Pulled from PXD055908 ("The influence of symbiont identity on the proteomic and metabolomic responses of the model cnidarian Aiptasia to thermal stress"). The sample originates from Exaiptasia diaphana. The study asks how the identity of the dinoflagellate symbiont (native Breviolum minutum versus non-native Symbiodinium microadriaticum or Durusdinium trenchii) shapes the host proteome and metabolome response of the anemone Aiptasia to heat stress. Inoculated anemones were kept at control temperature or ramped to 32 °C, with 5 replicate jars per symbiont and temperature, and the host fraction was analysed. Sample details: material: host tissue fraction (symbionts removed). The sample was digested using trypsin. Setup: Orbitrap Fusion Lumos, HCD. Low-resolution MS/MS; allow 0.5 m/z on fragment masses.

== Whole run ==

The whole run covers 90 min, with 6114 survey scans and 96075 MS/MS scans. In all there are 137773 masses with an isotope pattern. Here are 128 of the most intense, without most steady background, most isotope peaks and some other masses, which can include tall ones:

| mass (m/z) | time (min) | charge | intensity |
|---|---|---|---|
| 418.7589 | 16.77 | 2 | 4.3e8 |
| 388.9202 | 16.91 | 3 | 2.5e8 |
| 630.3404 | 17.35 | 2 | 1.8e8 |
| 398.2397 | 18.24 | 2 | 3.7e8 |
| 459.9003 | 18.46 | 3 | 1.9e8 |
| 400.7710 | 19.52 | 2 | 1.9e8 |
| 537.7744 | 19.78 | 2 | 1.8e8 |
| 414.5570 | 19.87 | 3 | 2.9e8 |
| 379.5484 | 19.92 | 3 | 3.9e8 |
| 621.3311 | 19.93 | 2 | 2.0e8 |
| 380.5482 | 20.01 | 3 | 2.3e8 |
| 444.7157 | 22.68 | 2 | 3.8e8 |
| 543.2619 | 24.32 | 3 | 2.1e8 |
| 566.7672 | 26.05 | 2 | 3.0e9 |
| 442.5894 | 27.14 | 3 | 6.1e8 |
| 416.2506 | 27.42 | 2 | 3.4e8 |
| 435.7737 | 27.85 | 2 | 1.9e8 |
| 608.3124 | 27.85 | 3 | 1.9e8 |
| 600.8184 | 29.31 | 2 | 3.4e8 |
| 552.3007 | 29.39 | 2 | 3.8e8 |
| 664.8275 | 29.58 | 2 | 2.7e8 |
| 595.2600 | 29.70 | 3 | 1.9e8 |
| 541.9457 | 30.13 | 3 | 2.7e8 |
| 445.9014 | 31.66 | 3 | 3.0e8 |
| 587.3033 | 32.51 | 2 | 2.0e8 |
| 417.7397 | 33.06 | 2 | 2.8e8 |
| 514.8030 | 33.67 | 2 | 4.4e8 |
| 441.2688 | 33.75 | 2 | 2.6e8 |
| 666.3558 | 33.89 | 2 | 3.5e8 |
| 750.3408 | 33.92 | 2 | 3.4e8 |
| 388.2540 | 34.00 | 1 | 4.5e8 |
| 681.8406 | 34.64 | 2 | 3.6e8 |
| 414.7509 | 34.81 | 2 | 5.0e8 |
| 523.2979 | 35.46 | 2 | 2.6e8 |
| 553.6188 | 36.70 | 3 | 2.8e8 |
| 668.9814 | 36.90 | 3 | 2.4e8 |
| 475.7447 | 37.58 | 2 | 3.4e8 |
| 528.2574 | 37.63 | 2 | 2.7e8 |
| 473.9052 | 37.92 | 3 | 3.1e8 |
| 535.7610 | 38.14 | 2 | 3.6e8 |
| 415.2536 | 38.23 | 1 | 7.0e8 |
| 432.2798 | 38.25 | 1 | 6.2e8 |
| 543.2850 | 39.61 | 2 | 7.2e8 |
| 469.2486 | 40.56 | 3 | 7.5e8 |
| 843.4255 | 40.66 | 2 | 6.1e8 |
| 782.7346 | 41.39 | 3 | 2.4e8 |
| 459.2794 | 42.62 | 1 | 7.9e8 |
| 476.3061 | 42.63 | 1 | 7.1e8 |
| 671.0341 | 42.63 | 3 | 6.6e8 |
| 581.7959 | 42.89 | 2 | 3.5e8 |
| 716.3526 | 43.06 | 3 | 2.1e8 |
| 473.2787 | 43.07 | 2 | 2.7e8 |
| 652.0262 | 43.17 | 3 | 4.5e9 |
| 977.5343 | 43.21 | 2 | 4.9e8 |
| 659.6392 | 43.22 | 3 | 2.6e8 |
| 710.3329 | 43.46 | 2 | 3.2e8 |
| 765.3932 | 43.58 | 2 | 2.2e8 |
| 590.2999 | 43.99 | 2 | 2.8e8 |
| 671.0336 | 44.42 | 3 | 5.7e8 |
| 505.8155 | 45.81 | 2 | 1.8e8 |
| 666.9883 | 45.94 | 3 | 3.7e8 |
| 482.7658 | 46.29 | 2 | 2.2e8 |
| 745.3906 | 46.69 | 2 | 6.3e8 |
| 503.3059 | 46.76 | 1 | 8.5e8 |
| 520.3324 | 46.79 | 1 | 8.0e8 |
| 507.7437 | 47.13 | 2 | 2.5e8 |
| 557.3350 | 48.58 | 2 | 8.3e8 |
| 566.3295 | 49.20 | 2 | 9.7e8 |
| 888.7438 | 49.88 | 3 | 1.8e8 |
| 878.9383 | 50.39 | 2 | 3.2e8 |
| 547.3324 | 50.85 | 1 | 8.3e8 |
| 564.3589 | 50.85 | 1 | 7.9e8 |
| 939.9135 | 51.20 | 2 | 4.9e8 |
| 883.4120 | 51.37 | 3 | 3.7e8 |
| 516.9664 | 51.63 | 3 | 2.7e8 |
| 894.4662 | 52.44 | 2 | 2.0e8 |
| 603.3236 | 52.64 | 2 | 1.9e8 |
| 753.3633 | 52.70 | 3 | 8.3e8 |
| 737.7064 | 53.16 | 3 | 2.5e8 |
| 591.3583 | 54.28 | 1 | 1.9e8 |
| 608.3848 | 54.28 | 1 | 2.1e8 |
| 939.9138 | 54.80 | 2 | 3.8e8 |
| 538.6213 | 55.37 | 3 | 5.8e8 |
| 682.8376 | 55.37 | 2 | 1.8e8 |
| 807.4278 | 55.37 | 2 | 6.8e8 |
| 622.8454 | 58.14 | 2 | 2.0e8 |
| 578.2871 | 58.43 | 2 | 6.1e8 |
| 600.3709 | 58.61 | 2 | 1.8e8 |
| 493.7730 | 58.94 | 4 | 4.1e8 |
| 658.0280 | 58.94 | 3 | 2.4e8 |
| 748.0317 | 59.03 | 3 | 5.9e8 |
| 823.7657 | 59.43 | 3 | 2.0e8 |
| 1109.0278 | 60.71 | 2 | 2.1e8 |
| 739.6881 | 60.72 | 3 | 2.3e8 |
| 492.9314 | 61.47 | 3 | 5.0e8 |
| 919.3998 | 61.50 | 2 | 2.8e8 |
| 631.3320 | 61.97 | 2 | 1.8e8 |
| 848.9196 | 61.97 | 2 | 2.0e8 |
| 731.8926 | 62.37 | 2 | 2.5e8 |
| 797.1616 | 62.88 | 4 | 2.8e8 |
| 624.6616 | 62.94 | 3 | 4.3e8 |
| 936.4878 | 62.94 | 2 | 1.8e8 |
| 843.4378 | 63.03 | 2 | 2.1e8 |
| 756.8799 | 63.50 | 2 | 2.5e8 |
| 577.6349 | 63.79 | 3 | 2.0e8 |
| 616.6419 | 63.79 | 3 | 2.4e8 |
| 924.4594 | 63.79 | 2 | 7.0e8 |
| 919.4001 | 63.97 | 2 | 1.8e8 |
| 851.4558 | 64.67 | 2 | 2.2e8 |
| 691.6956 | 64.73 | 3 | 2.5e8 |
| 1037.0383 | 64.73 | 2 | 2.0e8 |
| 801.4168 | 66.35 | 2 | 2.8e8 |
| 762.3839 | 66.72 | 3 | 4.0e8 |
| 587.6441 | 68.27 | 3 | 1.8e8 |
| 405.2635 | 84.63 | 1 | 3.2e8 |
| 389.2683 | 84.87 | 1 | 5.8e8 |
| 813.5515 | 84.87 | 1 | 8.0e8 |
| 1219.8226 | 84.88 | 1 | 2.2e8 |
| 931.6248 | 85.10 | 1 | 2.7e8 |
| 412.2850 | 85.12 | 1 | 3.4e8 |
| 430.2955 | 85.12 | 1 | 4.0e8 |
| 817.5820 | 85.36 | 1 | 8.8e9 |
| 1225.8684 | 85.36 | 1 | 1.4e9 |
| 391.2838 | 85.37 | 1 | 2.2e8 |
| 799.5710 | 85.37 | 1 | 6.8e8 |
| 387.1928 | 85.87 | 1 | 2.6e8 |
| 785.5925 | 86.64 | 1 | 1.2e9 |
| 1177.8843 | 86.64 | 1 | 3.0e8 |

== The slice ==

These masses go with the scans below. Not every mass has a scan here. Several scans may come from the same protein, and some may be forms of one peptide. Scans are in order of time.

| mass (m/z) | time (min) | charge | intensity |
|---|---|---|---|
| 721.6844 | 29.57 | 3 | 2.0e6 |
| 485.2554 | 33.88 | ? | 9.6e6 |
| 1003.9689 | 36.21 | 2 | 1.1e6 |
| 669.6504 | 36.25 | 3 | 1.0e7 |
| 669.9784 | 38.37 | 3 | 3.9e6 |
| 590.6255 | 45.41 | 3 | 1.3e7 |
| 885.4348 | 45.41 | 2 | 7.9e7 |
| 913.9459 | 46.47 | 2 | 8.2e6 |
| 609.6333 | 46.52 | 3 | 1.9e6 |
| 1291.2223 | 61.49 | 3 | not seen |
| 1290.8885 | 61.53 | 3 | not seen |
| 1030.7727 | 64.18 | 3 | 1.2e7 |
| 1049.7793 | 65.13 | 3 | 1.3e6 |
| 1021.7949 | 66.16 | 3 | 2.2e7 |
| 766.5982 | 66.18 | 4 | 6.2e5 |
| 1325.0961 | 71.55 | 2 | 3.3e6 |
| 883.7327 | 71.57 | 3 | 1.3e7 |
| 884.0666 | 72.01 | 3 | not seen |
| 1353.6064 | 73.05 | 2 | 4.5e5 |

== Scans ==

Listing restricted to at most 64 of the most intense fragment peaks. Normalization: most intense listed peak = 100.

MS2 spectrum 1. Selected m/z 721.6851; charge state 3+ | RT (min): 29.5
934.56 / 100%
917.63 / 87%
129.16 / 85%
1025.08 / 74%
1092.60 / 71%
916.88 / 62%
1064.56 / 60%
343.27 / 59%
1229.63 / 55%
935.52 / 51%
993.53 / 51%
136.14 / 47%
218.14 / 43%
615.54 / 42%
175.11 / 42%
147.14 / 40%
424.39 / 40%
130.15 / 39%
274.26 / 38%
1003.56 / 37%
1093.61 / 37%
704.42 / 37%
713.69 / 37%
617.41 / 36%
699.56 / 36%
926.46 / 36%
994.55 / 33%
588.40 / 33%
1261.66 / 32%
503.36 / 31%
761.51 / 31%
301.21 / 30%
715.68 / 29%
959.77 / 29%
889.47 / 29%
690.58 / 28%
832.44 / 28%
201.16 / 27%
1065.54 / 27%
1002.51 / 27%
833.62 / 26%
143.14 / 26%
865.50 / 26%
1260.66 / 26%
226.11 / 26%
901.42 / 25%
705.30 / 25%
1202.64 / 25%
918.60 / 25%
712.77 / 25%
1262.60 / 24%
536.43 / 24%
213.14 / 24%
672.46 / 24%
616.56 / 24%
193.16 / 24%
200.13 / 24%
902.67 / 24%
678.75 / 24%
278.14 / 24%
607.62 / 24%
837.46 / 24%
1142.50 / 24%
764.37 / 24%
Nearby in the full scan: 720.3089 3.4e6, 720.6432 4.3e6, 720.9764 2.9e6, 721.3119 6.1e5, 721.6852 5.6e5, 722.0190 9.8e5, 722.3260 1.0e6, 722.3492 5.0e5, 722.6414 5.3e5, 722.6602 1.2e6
Best match: RC[Carbamidomethyl]VSNFTQVHPDYGNGIAK 0.99
Source protein: Catalase (A0A913WTG8)
Peaks accounted for: 129.16 = a1 or y1-H2O, 136.14 = immonium Y, 147.14 = y1, 201.16 = y2-NH3, 218.14 = y2, 503.36 = b4, 536.43 = y10++, 615.54 = b10++, 617.41 = b5, 704.42 = y7-H2O, 764.37 = b6, 837.46 = y8, 865.50 = b7, 916.88 = b16++, 934.56 = y9, 935.52 = y9 M+1, 993.53 = b8, 994.55 = b8 M+1, 1092.60 = b9, 1093.61 = b9 M+1, 1229.63 = b10

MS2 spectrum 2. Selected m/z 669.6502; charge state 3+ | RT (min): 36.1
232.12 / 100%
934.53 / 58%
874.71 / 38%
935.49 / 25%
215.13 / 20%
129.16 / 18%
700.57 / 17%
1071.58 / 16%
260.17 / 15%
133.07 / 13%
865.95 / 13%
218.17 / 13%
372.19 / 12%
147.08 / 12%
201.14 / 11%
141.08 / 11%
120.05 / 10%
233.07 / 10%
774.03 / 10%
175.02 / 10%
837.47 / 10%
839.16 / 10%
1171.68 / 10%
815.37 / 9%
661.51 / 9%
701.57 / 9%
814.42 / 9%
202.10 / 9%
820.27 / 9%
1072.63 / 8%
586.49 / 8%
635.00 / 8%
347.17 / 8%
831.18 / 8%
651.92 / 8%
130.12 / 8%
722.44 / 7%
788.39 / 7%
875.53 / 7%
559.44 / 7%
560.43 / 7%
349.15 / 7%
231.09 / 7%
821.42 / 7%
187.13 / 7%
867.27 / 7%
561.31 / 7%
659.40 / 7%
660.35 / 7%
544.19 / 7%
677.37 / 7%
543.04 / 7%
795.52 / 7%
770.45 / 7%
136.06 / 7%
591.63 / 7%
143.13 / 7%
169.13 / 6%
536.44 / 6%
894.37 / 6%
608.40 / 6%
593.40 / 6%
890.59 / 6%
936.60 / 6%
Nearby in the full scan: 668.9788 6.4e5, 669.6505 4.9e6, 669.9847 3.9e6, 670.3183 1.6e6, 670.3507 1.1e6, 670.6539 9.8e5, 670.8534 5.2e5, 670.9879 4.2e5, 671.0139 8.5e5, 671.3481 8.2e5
Compared with scan 1, this peptide measures about 156.10 Da lighter. The peaks in common include that scan's y1, y2, y8, y9 and y10++. Shifted by that mass, divided by the ion's charge: that scan's b4 to 347.17 (b3 here), b6 to 608.40 (b5 here), b16++ to 839.16 (b15++ here).
Best match: C[Carbamidomethyl]VSNFTQVHPDYGNGIAK 0.99
Source protein: Catalase (A0A913WTG8)
Peaks accounted for: 120.05 = immonium F, 129.16 = y1-H2O, 133.07 = a1, 136.06 = immonium Y, 147.08 = y1, 201.14 = y2-NH3, 218.17 = y2, 232.12 = a2, 260.17 = b2, 347.17 = b3, 536.44 = y10++, 559.44 = y6, 608.40 = b5, 700.57 = y13++, 722.44 = y7, 774.03 = y14++, 831.18 = y15++, 837.47 = y8, 839.16 = b15++, 874.71 = y16++, 934.53 = y9, 935.49 = y9 M+1, 1071.58 = y10, 1072.63 = y10 M+1

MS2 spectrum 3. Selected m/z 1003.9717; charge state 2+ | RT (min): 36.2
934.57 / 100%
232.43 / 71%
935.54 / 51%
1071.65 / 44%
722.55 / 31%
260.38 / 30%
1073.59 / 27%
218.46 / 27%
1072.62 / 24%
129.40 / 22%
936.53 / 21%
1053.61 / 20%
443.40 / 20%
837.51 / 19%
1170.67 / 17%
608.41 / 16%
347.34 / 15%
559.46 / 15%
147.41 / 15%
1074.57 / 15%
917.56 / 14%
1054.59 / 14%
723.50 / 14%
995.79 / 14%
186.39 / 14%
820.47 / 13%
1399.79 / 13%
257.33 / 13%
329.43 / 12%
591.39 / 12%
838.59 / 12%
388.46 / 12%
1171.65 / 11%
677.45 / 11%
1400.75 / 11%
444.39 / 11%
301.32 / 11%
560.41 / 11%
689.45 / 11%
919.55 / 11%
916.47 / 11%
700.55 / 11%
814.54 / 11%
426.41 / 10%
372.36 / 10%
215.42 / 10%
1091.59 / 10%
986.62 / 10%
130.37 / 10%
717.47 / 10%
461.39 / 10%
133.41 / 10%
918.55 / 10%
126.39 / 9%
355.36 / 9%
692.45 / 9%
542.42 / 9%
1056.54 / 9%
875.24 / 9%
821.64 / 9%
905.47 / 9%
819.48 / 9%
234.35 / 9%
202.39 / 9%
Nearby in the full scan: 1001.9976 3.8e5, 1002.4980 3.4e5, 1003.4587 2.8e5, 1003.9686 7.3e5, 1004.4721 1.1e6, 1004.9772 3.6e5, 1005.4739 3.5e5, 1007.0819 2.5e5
Same neutral mass as scan 2, at another charge and at about the same time. Shared peaks include scan 2's b2, b3, b5, y6, y7, y9, y10 and y13++.
Best match: C[Carbamidomethyl]VSNFTQVHPDYGNGIAK 0.99
Source protein: Catalase (A0A913WTG8)
Peaks accounted for: 232.43 = a2, 260.38 = b2, 347.34 = b3, 388.46 = y4, 443.40 = b4-H2O, 461.39 = b4, 542.42 = y6-NH3, 559.46 = y6, 591.39 = b5-NH3, 608.41 = b5, 692.45 = b6-NH3, 700.55 = y13++, 722.55 = y7, 723.50 = y7 M+1, 819.48 = b7-H2O, 820.47 = b7-NH3 or y8-NH3, 837.51 = b7 or y8, 917.56 = y9-NH3, 919.55 = b8-NH3, 934.57 = y9, 935.54 = y9 M+1, 936.53 = b8, 1053.61 = y10-H2O, 1056.54 = b9-NH3, 1071.65 = y10, 1072.62 = y10 M+1, 1073.59 = b9, 1074.57 = b9 M+1, 1170.67 = b10 or y11, 1399.79 = y13, 1400.75 = y13 M+1

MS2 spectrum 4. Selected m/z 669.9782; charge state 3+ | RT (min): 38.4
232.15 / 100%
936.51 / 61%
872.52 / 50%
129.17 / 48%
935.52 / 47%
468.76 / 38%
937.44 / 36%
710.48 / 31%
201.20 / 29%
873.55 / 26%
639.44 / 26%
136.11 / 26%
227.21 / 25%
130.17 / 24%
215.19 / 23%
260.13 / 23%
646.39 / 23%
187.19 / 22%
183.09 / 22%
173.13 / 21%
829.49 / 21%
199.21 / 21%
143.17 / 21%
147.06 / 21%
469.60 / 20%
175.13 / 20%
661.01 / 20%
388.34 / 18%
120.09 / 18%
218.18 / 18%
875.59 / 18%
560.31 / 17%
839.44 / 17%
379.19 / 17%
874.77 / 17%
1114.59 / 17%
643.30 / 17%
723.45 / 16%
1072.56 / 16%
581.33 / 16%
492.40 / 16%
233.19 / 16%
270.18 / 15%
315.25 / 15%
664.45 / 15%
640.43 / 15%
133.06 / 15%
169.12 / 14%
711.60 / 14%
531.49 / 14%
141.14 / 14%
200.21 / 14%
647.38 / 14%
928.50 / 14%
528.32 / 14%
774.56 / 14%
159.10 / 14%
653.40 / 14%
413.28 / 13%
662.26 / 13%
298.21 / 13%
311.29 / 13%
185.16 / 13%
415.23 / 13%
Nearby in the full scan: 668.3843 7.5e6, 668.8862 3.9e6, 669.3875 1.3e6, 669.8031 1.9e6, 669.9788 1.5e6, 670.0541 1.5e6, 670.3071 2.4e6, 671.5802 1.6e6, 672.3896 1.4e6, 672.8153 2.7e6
Relative to scan 3, the neutral mass is about 0.98 Da heavier. Shared peaks include that scan's b2, b8 and y4.
Best match: C[Carbamidomethyl]VSNFTQVHPDYGN[Deamidated]GIAK 0.95
Source protein: Catalase (A0A913WTG8)
Peaks accounted for: 120.09 = immonium F, 129.17 = y1-H2O, 133.06 = a1, 136.11 = immonium Y, 147.06 = y1, 201.20 = y2-NH3, 218.18 = y2, 232.15 = a2, 260.13 = b2, 388.34 = y4, 560.31 = y6, 643.30 = b11++, 723.45 = y7, 774.56 = y14++, 839.44 = b15++, 935.52 = y9, 936.51 = b8, 937.44 = b8 M+1, 1072.56 = y10

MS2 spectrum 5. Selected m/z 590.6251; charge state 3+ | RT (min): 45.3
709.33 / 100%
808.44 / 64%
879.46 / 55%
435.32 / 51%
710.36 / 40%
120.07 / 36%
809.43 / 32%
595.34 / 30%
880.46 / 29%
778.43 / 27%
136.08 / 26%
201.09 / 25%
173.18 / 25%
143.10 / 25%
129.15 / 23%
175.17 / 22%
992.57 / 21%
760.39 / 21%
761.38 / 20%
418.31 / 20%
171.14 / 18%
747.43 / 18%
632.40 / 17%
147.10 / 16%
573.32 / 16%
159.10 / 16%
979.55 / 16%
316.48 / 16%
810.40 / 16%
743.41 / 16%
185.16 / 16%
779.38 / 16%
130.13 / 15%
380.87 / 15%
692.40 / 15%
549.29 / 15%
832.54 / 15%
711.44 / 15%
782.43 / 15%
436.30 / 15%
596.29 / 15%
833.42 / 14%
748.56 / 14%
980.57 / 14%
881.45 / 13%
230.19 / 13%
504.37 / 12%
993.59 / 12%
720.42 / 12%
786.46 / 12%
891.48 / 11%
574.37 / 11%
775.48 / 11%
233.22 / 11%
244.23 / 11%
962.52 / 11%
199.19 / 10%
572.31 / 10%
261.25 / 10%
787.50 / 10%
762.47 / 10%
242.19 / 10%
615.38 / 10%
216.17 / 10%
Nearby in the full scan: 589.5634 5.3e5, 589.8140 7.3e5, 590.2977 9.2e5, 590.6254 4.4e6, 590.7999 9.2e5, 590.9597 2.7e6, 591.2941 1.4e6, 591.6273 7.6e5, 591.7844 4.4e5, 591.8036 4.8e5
Best match: LGTNYTQLAVNC[Carbamidomethyl]PYR 0.99
Source protein: Catalase (A0A913WTG8)
Peaks accounted for: 136.08 = immonium Y, 143.10 = a2, 171.14 = b2, 175.17 = y1, 244.23 = a3, 380.87 = b7-H2O++, 435.32 = y3, 436.30 = y3 M+1, 549.29 = b5, 595.34 = y4, 596.29 = y4 M+1, 632.40 = b6-H2O, 709.33 = y5, 710.36 = y5 M+1, 760.39 = b7-H2O, 778.43 = b7, 779.38 = b7 M+1, 808.44 = y6, 809.43 = y6 M+1, 879.46 = y7, 880.46 = y7 M+1, 891.48 = b8, 962.52 = b9, 992.57 = y8, 993.59 = y8 M+1

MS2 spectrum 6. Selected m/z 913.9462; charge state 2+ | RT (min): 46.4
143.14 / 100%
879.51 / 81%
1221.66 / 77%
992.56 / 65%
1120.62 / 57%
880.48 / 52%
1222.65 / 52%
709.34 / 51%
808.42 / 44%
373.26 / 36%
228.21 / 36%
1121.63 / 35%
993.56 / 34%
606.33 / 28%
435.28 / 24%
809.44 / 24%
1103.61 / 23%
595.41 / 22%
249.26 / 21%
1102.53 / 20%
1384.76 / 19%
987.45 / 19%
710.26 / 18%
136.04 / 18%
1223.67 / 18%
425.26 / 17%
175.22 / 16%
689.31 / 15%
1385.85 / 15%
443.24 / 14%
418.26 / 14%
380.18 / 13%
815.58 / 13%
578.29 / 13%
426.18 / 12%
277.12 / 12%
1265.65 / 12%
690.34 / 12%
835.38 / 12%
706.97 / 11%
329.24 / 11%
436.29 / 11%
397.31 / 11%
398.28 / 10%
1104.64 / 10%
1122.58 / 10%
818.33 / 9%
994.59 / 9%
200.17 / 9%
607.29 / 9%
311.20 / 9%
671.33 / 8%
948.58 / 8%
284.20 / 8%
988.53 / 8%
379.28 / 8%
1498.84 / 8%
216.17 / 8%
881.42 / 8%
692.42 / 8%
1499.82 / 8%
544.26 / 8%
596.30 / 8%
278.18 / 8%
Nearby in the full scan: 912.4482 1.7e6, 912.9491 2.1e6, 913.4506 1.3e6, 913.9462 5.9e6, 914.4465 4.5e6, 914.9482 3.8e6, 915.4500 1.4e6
Against scan 5, the neutral mass is about 57.02 Da heavier. Recurring here: scan 5's y1, y3, y4, y5, y6, y7 and y8. Shifted by that mass: that scan's b2 to 228.21, b5 to 606.33, b7 to 835.38, b8 to 948.58.
Best match: [Carbamidomethyl]-LGTNYTQLAVNC[Carbamidomethyl]PYR 0.50
Source protein: Catalase (A0A913WTG8), if the peptide is right
Peaks accounted for: 136.04 = immonium Y, 143.14 = a1, 175.22 = y1, 200.17 = a2, 228.21 = b2, 311.20 = b3-H2O, 329.24 = b3, 418.26 = y3-NH3, 425.26 = b4-H2O, 435.28 = y3, 443.24 = b4, 578.29 = y4-NH3 or a5, 595.41 = y4, 596.30 = y4 M+1, 606.33 = b5, 607.29 = b5 M+1, 689.31 = b6-H2O, 692.42 = y5-NH3, 709.34 = y5, 710.26 = y5 M+1, 808.42 = y6, 809.44 = y6 M+1, 818.33 = b7-NH3, 835.38 = b7, 879.51 = y7, 880.48 = y7 M+1, 948.58 = b8, 992.56 = y8, 993.56 = y8 M+1, 1103.61 = y9-NH3, 1104.64 = y9-NH3 M+1, 1120.62 = y9, 1121.63 = y9 M+1, 1221.66 = y10, 1222.65 = y10 M+1, 1384.76 = y11, 1385.85 = y11 M+1, 1498.84 = y12, 1499.82 = y12 M+1

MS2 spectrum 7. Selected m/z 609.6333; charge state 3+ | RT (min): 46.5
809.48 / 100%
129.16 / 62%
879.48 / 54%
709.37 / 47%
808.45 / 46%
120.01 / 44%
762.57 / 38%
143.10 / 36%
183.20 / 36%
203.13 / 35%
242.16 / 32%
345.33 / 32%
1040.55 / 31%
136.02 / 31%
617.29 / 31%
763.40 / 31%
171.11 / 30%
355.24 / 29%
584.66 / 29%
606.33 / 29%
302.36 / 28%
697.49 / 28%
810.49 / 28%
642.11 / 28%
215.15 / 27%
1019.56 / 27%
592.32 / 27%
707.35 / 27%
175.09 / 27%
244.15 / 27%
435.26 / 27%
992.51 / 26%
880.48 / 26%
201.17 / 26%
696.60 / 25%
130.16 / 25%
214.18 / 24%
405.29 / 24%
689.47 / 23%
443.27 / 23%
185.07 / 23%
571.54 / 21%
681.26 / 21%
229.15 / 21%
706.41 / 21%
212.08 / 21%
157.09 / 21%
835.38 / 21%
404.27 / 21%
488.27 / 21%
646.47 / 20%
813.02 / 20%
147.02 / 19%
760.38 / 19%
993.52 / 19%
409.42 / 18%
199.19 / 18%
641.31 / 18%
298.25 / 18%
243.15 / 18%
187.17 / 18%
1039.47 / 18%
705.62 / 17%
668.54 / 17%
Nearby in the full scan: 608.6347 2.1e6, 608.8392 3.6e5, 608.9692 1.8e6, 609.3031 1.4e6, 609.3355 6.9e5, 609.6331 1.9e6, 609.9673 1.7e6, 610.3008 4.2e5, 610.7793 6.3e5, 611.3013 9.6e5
Against scan 5, this peptide measures about 57.02 Da heavier. Recurring here: that scan's y1, y3, y5, y6, y7 and y8. Moved by the same mass: scan 5's b5 to 606.33, b7 to 835.38, b9 to 1019.56.
Best match: [Carbamidomethyl]-LGTNYTQLAVNC[Carbamidomethyl]PYR 0.65
Source protein: Catalase (A0A913WTG8), if the peptide is right
Peaks accounted for: 136.02 = immonium Y, 143.10 = a1, 171.11 = b1, 175.09 = y1, 298.25 = y4++, 355.24 = y5++, 409.42 = b7-H2O++, 435.26 = y3, 443.27 = b4, 606.33 = b5, 617.29 = b11++, 689.47 = b6-H2O, 707.35 = b6, 709.37 = y5, 808.45 = y6, 835.38 = b7, 879.48 = y7, 880.48 = y7 M+1, 992.51 = y8, 993.52 = y8 M+1, 1019.56 = b9

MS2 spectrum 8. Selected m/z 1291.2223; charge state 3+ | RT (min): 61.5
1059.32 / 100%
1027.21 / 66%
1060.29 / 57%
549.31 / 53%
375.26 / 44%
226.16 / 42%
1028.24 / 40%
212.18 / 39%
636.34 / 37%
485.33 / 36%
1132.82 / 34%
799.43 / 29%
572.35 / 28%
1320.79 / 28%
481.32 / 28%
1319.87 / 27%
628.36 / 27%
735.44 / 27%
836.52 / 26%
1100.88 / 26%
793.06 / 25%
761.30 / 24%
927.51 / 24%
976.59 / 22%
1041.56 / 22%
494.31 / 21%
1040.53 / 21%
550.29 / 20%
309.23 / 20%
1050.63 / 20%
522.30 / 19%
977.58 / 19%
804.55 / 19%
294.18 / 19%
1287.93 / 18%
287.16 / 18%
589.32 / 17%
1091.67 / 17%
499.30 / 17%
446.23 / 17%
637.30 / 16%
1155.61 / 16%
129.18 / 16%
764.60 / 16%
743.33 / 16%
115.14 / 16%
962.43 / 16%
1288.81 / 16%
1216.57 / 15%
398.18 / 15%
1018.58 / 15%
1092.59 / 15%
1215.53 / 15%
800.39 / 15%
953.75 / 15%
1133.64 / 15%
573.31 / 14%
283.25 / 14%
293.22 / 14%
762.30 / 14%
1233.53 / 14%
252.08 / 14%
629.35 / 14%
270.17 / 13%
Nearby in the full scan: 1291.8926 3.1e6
Best match: DGPQTFDSQEGAPNYFPNSFSGPC[Carbamidomethyl]DDLKYSPSAM[Oxidation]K at M+1 0.95
Source protein: Catalase (A0A913WTG8)
Peaks accounted for: 129.18 = y1-H2O, 252.08 = b3-H2O, 270.17 = b3, 294.18 = y2, 398.18 = b4, 481.32 = b5-H2O, 499.30 = b5, 549.31 = y5, 550.29 = y5 M+1, 628.36 = b6-H2O, 629.35 = b6-H2O M+1, 636.34 = y6, 637.30 = y6 M+1, 743.33 = b7-H2O, 761.30 = b7, 762.30 = b7 M+1, 764.60 = y13++, 793.06 = y14++, 799.43 = y7, 800.39 = y7 M+1, 836.52 = y15++, 927.51 = y8, 953.75 = y17++, 1027.21 = b19++, 1040.53 = y9, 1059.32 = y19++, 1091.67 = b20-H2O++, 1132.82 = y20++, 1155.61 = y10, 1215.53 = b12-H2O, 1216.57 = b12-NH3, 1233.53 = b12, 1319.87 = y23++

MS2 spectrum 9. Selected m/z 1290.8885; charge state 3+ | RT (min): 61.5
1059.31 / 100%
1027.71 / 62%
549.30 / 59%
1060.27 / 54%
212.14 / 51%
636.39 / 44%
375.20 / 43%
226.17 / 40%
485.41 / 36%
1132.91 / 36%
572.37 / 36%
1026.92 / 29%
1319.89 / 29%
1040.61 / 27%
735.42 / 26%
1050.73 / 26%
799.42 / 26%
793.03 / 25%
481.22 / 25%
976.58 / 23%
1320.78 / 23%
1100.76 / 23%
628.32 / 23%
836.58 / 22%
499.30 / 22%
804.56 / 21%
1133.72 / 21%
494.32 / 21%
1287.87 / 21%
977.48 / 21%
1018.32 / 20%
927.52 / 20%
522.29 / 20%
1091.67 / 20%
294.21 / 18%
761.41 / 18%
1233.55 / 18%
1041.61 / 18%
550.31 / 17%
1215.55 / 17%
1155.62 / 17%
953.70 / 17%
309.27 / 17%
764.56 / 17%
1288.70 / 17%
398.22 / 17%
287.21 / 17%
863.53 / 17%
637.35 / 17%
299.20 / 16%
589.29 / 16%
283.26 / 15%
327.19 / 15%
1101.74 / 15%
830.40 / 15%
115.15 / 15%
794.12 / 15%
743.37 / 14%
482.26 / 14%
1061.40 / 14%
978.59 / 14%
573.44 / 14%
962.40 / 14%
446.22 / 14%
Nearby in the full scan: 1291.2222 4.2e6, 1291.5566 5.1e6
Best match: DGPQTFDSQEGAPNYFPNSFSGPC[Carbamidomethyl]DDLKYSPSAM[Oxidation]K 0.99
Source protein: Catalase (A0A913WTG8)
Peaks accounted for: 294.21 = y2, 398.22 = b4, 481.22 = b5-H2O, 499.30 = b5, 549.30 = y5, 550.31 = y5 M+1, 628.32 = b6-H2O, 636.39 = y6, 637.35 = y6 M+1, 743.37 = b7-H2O, 761.41 = b7, 764.56 = y13++, 793.03 = y14++, 799.42 = y7, 830.40 = b8-H2O, 836.58 = y15++, 927.52 = y8, 953.70 = y17++, 976.58 = b9, 1026.92 = b19++, 1040.61 = y9, 1041.61 = y9 M+1, 1059.31 = y19++, 1091.67 = b20-H2O++, 1100.76 = b20++, 1132.91 = y20++, 1155.62 = y10, 1215.55 = b12-H2O, 1233.55 = b12, 1319.89 = y23++

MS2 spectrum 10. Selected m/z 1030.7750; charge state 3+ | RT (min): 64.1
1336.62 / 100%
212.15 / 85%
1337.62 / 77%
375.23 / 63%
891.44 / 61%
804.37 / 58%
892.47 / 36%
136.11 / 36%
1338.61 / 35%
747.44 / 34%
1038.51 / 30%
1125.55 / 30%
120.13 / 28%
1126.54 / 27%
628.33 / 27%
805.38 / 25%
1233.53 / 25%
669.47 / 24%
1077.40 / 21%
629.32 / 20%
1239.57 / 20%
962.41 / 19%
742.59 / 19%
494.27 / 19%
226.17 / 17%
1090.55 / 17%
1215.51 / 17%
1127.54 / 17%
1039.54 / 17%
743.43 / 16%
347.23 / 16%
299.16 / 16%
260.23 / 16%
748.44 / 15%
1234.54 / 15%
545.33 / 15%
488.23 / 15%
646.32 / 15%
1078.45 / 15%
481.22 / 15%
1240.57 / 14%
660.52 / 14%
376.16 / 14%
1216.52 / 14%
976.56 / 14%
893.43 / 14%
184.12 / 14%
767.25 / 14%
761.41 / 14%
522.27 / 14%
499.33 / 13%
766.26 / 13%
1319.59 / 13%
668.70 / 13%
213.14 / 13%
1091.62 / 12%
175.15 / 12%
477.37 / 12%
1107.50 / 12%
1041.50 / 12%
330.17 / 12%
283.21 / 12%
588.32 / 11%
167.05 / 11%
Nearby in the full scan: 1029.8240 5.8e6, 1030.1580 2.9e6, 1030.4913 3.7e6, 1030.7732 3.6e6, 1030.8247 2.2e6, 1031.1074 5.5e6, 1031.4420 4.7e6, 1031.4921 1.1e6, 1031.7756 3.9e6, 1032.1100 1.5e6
Against scan 9, this peptide measures about 780.34 Da lighter. Recurring here: scan 9's b5, b7, b9 and b12. Moved by the same mass, divided by the ion's charge: that scan's y9 to 260.23 (y2 here), y10 to 375.23 (y3 here), y20++ to 742.59 (y13++ here).
Best match: DGPQTFDSQEGAPNYFPNSFSGPC[Carbamidomethyl]DDLK 0.99
Source protein: Catalase (A0A913WTG8)
Peaks accounted for: 120.13 = immonium F, 136.11 = immonium Y, 260.23 = y2, 375.23 = y3, 376.16 = y3 M+1, 481.22 = b5-H2O, 499.33 = b5, 628.33 = b6-H2O, 646.32 = b6, 742.59 = y13++, 747.44 = y6, 748.44 = y6 M+1, 761.41 = b7, 804.37 = y7, 805.38 = y7 M+1, 891.44 = y8, 892.47 = y8 M+1, 976.56 = b9, 1038.51 = y9, 1039.54 = y9 M+1, 1107.50 = y10-H2O, 1125.55 = y10, 1126.54 = y10 M+1, 1215.51 = b12-H2O, 1233.53 = b12, 1234.54 = b12 M+1, 1239.57 = y11, 1240.57 = y11 M+1, 1319.59 = y12-NH3, 1336.62 = y12, 1337.62 = y12 M+1

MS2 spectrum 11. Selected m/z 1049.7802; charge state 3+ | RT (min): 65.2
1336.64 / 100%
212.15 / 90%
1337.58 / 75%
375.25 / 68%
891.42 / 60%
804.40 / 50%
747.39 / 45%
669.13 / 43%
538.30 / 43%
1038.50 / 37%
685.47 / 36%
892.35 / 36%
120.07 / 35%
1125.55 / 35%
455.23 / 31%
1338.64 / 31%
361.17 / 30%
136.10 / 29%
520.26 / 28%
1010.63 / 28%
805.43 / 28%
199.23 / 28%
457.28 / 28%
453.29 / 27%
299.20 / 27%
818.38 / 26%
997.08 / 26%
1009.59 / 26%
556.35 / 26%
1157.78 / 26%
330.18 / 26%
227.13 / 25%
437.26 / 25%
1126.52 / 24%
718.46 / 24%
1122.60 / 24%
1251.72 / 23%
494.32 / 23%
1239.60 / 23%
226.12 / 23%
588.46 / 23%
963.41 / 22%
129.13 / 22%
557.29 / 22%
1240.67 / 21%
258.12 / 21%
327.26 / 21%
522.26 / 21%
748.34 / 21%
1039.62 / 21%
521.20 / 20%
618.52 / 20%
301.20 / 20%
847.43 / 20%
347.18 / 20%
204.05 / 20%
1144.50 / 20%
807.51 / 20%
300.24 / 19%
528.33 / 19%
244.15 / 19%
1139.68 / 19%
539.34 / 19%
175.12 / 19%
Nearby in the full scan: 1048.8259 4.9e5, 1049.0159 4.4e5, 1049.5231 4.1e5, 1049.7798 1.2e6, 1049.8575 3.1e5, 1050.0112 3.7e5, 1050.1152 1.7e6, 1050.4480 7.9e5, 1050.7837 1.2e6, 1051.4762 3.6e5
Best match: [Carbamidomethyl]-DGPQTFDSQEGAPNYFPNSFSGPC[Carbamidomethyl]DDLK 0.35
Source protein: Catalase (A0A913WTG8), if the peptide is right
Peaks accounted for: 120.07 = immonium F, 129.13 = y1-H2O, 136.10 = immonium Y, 212.15 = b2-H2O, 299.20 = a3, 327.26 = b3, 375.25 = y3, 437.26 = b4-H2O, 455.23 = b4, 538.30 = b5-H2O, 539.34 = b5-H2O M+1, 556.35 = b5, 669.13 = y12++, 747.39 = y6, 748.34 = y6 M+1, 804.40 = y7, 805.43 = y7 M+1, 818.38 = b7, 891.42 = y8, 892.35 = y8 M+1, 1038.50 = y9, 1039.62 = y9 M+1, 1125.55 = y10, 1126.52 = y10 M+1, 1144.50 = b10-H2O, 1239.60 = y11, 1240.67 = y11 M+1, 1336.64 = y12, 1337.58 = y12 M+1

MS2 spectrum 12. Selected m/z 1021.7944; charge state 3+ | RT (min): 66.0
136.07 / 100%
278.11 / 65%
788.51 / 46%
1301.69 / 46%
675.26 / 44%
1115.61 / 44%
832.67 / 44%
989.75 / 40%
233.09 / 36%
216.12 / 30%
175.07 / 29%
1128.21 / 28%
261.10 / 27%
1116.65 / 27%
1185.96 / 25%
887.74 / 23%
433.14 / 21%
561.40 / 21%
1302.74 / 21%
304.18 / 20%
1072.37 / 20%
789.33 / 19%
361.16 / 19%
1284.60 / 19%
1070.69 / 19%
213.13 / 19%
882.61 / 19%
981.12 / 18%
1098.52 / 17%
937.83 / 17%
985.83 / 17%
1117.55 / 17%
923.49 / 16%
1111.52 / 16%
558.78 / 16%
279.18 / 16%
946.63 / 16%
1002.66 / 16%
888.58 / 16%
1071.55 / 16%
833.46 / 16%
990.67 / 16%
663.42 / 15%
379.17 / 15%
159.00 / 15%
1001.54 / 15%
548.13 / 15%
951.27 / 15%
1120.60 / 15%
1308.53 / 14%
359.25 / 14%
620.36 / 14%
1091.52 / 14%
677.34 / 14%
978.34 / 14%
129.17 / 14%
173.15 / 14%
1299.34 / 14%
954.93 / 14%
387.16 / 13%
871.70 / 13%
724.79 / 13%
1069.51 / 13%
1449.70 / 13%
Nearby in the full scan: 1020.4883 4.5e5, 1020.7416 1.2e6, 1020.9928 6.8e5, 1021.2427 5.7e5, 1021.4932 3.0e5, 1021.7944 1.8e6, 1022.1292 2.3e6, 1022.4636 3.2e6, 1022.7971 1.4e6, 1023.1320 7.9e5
Best match: YNTADEDNYSQVTNFWNNVLNKEER 0.99
Source protein: Catalase (A0A913WTG8)
Peaks accounted for: 136.07 = immonium Y, 159.00 = immonium W, 175.07 = y1, 261.10 = b2-NH3, 278.11 = b2, 304.18 = y2, 361.16 = b3-H2O, 379.17 = b3, 433.14 = y3, 548.13 = b5-NH3, 561.40 = y4, 675.26 = y5, 677.34 = b6-NH3, 788.51 = y6, 789.33 = y6 M+1, 832.67 = y13++, 887.74 = y7, 888.58 = y7 M+1, 923.49 = b8, 989.75 = y16++, 1001.54 = y8, 1098.52 = y9-NH3, 1115.61 = y9, 1116.65 = y9 M+1, 1128.21 = y18++, 1185.96 = y19++ or b20-H2O++, 1284.60 = y10-NH3 or b11-NH3, 1301.69 = y10, 1302.74 = y10 M+1

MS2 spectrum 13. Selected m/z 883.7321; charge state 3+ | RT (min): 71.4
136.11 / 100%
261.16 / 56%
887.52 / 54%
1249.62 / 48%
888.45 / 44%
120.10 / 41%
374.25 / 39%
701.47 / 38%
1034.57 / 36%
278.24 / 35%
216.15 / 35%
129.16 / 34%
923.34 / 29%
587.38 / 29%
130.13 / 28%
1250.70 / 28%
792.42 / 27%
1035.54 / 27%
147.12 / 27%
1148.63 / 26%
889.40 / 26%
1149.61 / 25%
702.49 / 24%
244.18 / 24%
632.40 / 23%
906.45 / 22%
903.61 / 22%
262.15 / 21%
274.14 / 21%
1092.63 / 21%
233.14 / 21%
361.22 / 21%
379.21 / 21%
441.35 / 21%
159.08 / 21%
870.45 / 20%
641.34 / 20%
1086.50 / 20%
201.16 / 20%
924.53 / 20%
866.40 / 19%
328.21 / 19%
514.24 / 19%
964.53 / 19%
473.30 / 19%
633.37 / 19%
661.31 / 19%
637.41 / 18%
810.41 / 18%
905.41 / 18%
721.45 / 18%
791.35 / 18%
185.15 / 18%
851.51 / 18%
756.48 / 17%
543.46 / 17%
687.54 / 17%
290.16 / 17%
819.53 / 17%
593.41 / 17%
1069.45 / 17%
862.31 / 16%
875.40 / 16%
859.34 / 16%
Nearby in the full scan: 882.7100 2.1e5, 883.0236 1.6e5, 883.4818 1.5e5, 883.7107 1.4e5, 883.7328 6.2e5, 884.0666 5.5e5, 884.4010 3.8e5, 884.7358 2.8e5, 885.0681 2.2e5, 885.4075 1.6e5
Compared with scan 12, this peptide measures about 414.19 Da lighter. Shared peaks include scan 12's b2, b3 and b8. Shifted by that mass: scan 12's y4 to 147.12 (y1 here), y5 to 261.16 (y2 here), y6 to 374.25 (y3 here), y7 to 473.30 (y4 here), y8 to 587.38 (y5 here).
Best match: YNTADEDNYSQVTNFWNNVLNK 0.99
Source protein: Catalase (A0A913WTG8)
Peaks accounted for: 120.10 = immonium F, 129.16 = y1-H2O, 136.11 = immonium Y, 147.12 = y1, 159.08 = immonium W, 244.18 = y2-NH3, 261.16 = y2, 278.24 = b2, 361.22 = b3-H2O, 374.25 = y3, 379.21 = b3, 473.30 = y4, 587.38 = y5, 701.47 = y6, 791.35 = b7-H2O, 870.45 = y7-NH3, 887.52 = y7, 905.41 = b8-H2O, 923.34 = b8, 924.53 = b8 M+1, 1034.57 = y8, 1035.54 = y8 M+1, 1086.50 = b9, 1148.63 = y9, 1249.62 = y10, 1250.70 = y10 M+1

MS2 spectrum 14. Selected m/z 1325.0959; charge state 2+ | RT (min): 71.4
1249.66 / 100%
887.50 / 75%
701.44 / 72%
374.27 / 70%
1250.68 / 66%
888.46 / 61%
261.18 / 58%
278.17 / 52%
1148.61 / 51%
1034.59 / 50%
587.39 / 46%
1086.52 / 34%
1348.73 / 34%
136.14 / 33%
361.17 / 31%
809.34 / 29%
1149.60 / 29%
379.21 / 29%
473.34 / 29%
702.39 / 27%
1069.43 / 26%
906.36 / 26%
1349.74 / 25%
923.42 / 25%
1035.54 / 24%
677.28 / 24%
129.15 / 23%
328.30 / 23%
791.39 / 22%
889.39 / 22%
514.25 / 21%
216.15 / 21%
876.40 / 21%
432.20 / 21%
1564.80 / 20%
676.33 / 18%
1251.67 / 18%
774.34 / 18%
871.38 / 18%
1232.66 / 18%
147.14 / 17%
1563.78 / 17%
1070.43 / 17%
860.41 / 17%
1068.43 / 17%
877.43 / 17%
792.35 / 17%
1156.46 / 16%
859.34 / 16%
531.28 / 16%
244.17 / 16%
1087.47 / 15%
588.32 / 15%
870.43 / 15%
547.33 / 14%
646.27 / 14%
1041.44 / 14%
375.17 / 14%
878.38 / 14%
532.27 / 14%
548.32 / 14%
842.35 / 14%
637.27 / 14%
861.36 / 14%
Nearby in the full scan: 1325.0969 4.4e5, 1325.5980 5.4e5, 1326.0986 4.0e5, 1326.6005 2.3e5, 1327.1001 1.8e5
The same neutral mass as scan 13, in a different charge state and at about the same time. Shared peaks include scan 13's y3, y4, y5, y6, y7, y8, y9 and y10.
Best match: YNTADEDNYSQVTNFWNNVLNK 0.99
Source protein: Catalase (A0A913WTG8)
Peaks accounted for: 129.15 = y1-H2O, 147.14 = y1, 244.17 = y2-NH3, 261.18 = y2, 278.17 = b2, 361.17 = b3-H2O, 374.27 = y3, 375.17 = y3 M+1, 379.21 = b3, 432.20 = b4-H2O, 473.34 = y4, 547.33 = b5-H2O, 587.39 = y5, 588.32 = y5 M+1, 676.33 = b6-H2O, 677.28 = b6-NH3, 701.44 = y6, 702.39 = y6 M+1, 791.39 = b7-H2O, 809.34 = b7, 870.43 = y7-NH3, 887.50 = y7, 906.36 = b8-NH3, 923.42 = b8, 1034.59 = y8, 1035.54 = y8 M+1, 1068.43 = b9-H2O, 1069.43 = b9-NH3, 1070.43 = b9-NH3 M+1, 1086.52 = b9, 1087.47 = b9 M+1, 1148.61 = y9, 1149.60 = y9 M+1, 1156.46 = b10-NH3, 1232.66 = y10-NH3, 1249.66 = y10, 1250.68 = y10 M+1, 1348.73 = y11, 1349.74 = y11 M+1, 1563.78 = y13, 1564.80 = y13 M+1

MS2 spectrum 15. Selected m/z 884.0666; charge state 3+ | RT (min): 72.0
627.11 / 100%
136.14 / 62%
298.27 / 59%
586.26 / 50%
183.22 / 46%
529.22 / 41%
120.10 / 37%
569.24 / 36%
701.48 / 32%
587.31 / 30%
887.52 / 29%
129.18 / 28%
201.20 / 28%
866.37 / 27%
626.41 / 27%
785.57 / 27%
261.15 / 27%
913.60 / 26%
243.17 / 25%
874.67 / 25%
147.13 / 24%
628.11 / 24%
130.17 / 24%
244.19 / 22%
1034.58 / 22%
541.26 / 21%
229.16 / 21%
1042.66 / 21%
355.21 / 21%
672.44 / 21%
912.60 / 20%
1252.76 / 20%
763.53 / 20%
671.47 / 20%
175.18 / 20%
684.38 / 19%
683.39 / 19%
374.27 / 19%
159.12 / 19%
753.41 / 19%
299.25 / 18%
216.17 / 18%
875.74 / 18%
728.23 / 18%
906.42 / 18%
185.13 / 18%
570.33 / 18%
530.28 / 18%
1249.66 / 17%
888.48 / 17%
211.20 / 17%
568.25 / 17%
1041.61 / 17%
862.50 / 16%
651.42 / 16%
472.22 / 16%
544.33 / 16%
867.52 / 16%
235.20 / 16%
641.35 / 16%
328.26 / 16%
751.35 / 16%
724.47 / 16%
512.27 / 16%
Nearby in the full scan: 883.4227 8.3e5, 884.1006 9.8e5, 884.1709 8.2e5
Best match: YNTADEDNYSQVTNFWNNVLNK at M+1 0.90
Source protein: Catalase (A0A913WTG8)
Peaks accounted for: 120.10 = immonium F, 129.18 = y1-H2O, 136.14 = immonium Y, 147.13 = y1, 159.12 = immonium W, 243.17 = y2-H2O, 261.15 = y2, 374.27 = y3, 651.42 = b11++, 683.39 = y6-H2O, 684.38 = y6-NH3, 701.48 = y6, 751.35 = b13++, 887.52 = y7, 888.48 = y7 M+1, 1034.58 = y8, 1249.66 = y10

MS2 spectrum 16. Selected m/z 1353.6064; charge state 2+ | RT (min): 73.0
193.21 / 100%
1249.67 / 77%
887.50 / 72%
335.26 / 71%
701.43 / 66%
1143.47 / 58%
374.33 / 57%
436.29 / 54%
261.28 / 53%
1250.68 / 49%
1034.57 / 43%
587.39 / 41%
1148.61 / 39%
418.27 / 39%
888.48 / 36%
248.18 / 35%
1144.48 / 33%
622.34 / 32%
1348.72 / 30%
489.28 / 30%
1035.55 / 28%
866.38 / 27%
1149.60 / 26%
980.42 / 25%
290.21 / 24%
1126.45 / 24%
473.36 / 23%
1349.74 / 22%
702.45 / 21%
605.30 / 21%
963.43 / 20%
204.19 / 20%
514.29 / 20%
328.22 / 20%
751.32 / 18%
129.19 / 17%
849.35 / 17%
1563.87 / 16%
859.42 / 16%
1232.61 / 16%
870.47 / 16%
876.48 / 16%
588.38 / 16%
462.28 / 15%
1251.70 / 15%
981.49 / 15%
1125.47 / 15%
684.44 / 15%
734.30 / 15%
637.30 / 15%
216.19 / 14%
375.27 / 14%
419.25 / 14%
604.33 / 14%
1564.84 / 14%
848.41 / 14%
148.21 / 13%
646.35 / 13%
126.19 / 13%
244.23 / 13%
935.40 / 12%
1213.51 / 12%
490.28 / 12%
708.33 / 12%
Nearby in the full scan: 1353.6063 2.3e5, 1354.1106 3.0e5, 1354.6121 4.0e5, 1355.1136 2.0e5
Against scan 14, this peptide measures about 57.02 Da heavier. The peaks in common include scan 14's y5, y6, y7, y8, y9, y10, y11 and y13. Moved by the same mass: scan 14's b2 to 335.26, b3 to 436.29, b7 to 866.38, b8 to 980.42, b9 to 1143.47.
Best match: [Carbamidomethyl]-YNTADEDNYSQVTNFWNNVLNK 0.50
Source protein: Catalase (A0A913WTG8), if the peptide is right
Peaks accounted for: 129.19 = y1-H2O, 193.21 = a1, 244.23 = y2-NH3, 261.28 = y2, 335.26 = b2, 374.33 = y3, 375.27 = y3 M+1, 418.27 = b3-H2O, 436.29 = b3, 473.36 = y4, 489.28 = b4-H2O, 587.39 = y5, 588.38 = y5 M+1, 604.33 = b5-H2O, 605.30 = b5-NH3, 622.34 = b5, 684.44 = y6-NH3, 701.43 = y6, 702.45 = y6 M+1, 734.30 = b6-NH3, 751.32 = b6, 848.41 = b7-H2O, 849.35 = b7-NH3, 866.38 = b7, 870.47 = y7-NH3, 887.50 = y7, 888.48 = y7 M+1, 963.43 = b8-NH3, 980.42 = b8, 981.49 = b8 M+1, 1034.57 = y8, 1035.55 = y8 M+1, 1125.47 = b9-H2O, 1126.45 = b9-NH3, 1143.47 = b9, 1144.48 = b9 M+1, 1148.61 = y9, 1149.60 = y9 M+1, 1213.51 = b10-NH3, 1232.61 = y10-NH3, 1249.67 = y10, 1250.68 = y10 M+1, 1348.72 = y11, 1349.74 = y11 M+1, 1563.87 = y13, 1564.84 = y13 M+1

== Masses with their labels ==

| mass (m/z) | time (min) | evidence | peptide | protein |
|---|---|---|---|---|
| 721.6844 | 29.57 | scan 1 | RC[Carbamidomethyl]VSNFTQVHPDYGNGIAK | Catalase (A0A913WTG8) |
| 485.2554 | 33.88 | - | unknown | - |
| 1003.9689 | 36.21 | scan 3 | C[Carbamidomethyl]VSNFTQVHPDYGNGIAK | Catalase (A0A913WTG8) |
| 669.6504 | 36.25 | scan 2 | C[Carbamidomethyl]VSNFTQVHPDYGNGIAK | Catalase (A0A913WTG8) |
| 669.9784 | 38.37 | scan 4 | C[Carbamidomethyl]VSNFTQVHPDYGN[Deamidated]GIAK | Catalase (A0A913WTG8) |
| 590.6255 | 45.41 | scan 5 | LGTNYTQLAVNC[Carbamidomethyl]PYR | Catalase (A0A913WTG8) |
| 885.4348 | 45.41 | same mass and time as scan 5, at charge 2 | LGTNYTQLAVNC[Carbamidomethyl]PYR | Catalase (A0A913WTG8) |
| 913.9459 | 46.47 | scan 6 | [Carbamidomethyl]-LGTNYTQLAVNC[Carbamidomethyl]PYR (uncertain) | Catalase (A0A913WTG8), if the peptide is right |
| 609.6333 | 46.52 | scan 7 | [Carbamidomethyl]-LGTNYTQLAVNC[Carbamidomethyl]PYR (uncertain) | Catalase (A0A913WTG8), if the peptide is right |
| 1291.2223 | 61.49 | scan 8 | DGPQTFDSQEGAPNYFPNSFSGPC[Carbamidomethyl]DDLKYSPSAM[Oxidation]K at M+1 | Catalase (A0A913WTG8) |
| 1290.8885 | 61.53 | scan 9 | DGPQTFDSQEGAPNYFPNSFSGPC[Carbamidomethyl]DDLKYSPSAM[Oxidation]K | Catalase (A0A913WTG8) |
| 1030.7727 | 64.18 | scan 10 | DGPQTFDSQEGAPNYFPNSFSGPC[Carbamidomethyl]DDLK | Catalase (A0A913WTG8) |
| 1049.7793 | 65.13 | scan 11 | [Carbamidomethyl]-DGPQTFDSQEGAPNYFPNSFSGPC[Carbamidomethyl]DDLK (only a guess) | Catalase (A0A913WTG8), if the peptide is right |
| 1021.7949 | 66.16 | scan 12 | YNTADEDNYSQVTNFWNNVLNKEER | Catalase (A0A913WTG8) |
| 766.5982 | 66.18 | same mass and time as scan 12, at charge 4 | YNTADEDNYSQVTNFWNNVLNKEER | Catalase (A0A913WTG8) |
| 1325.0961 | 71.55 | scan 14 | YNTADEDNYSQVTNFWNNVLNK | Catalase (A0A913WTG8) |
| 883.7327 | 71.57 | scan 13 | YNTADEDNYSQVTNFWNNVLNK | Catalase (A0A913WTG8) |
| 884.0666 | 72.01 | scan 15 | YNTADEDNYSQVTNFWNNVLNK at M+1 | Catalase (A0A913WTG8) |
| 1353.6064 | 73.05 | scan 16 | [Carbamidomethyl]-YNTADEDNYSQVTNFWNNVLNK (uncertain) | Catalase (A0A913WTG8), if the peptide is right |

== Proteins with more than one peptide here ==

- Scans 1, 2, 3, 4, 5, 8, 9, 10, 12, 13, 14 and 15: 7 peptides of Catalase (A0A913WTG8). These scans cover residues 364-378, 387-421, 429-453 and 474-492 of its 509 residues. Scans 6, 7, 11 and 16 may belong here too.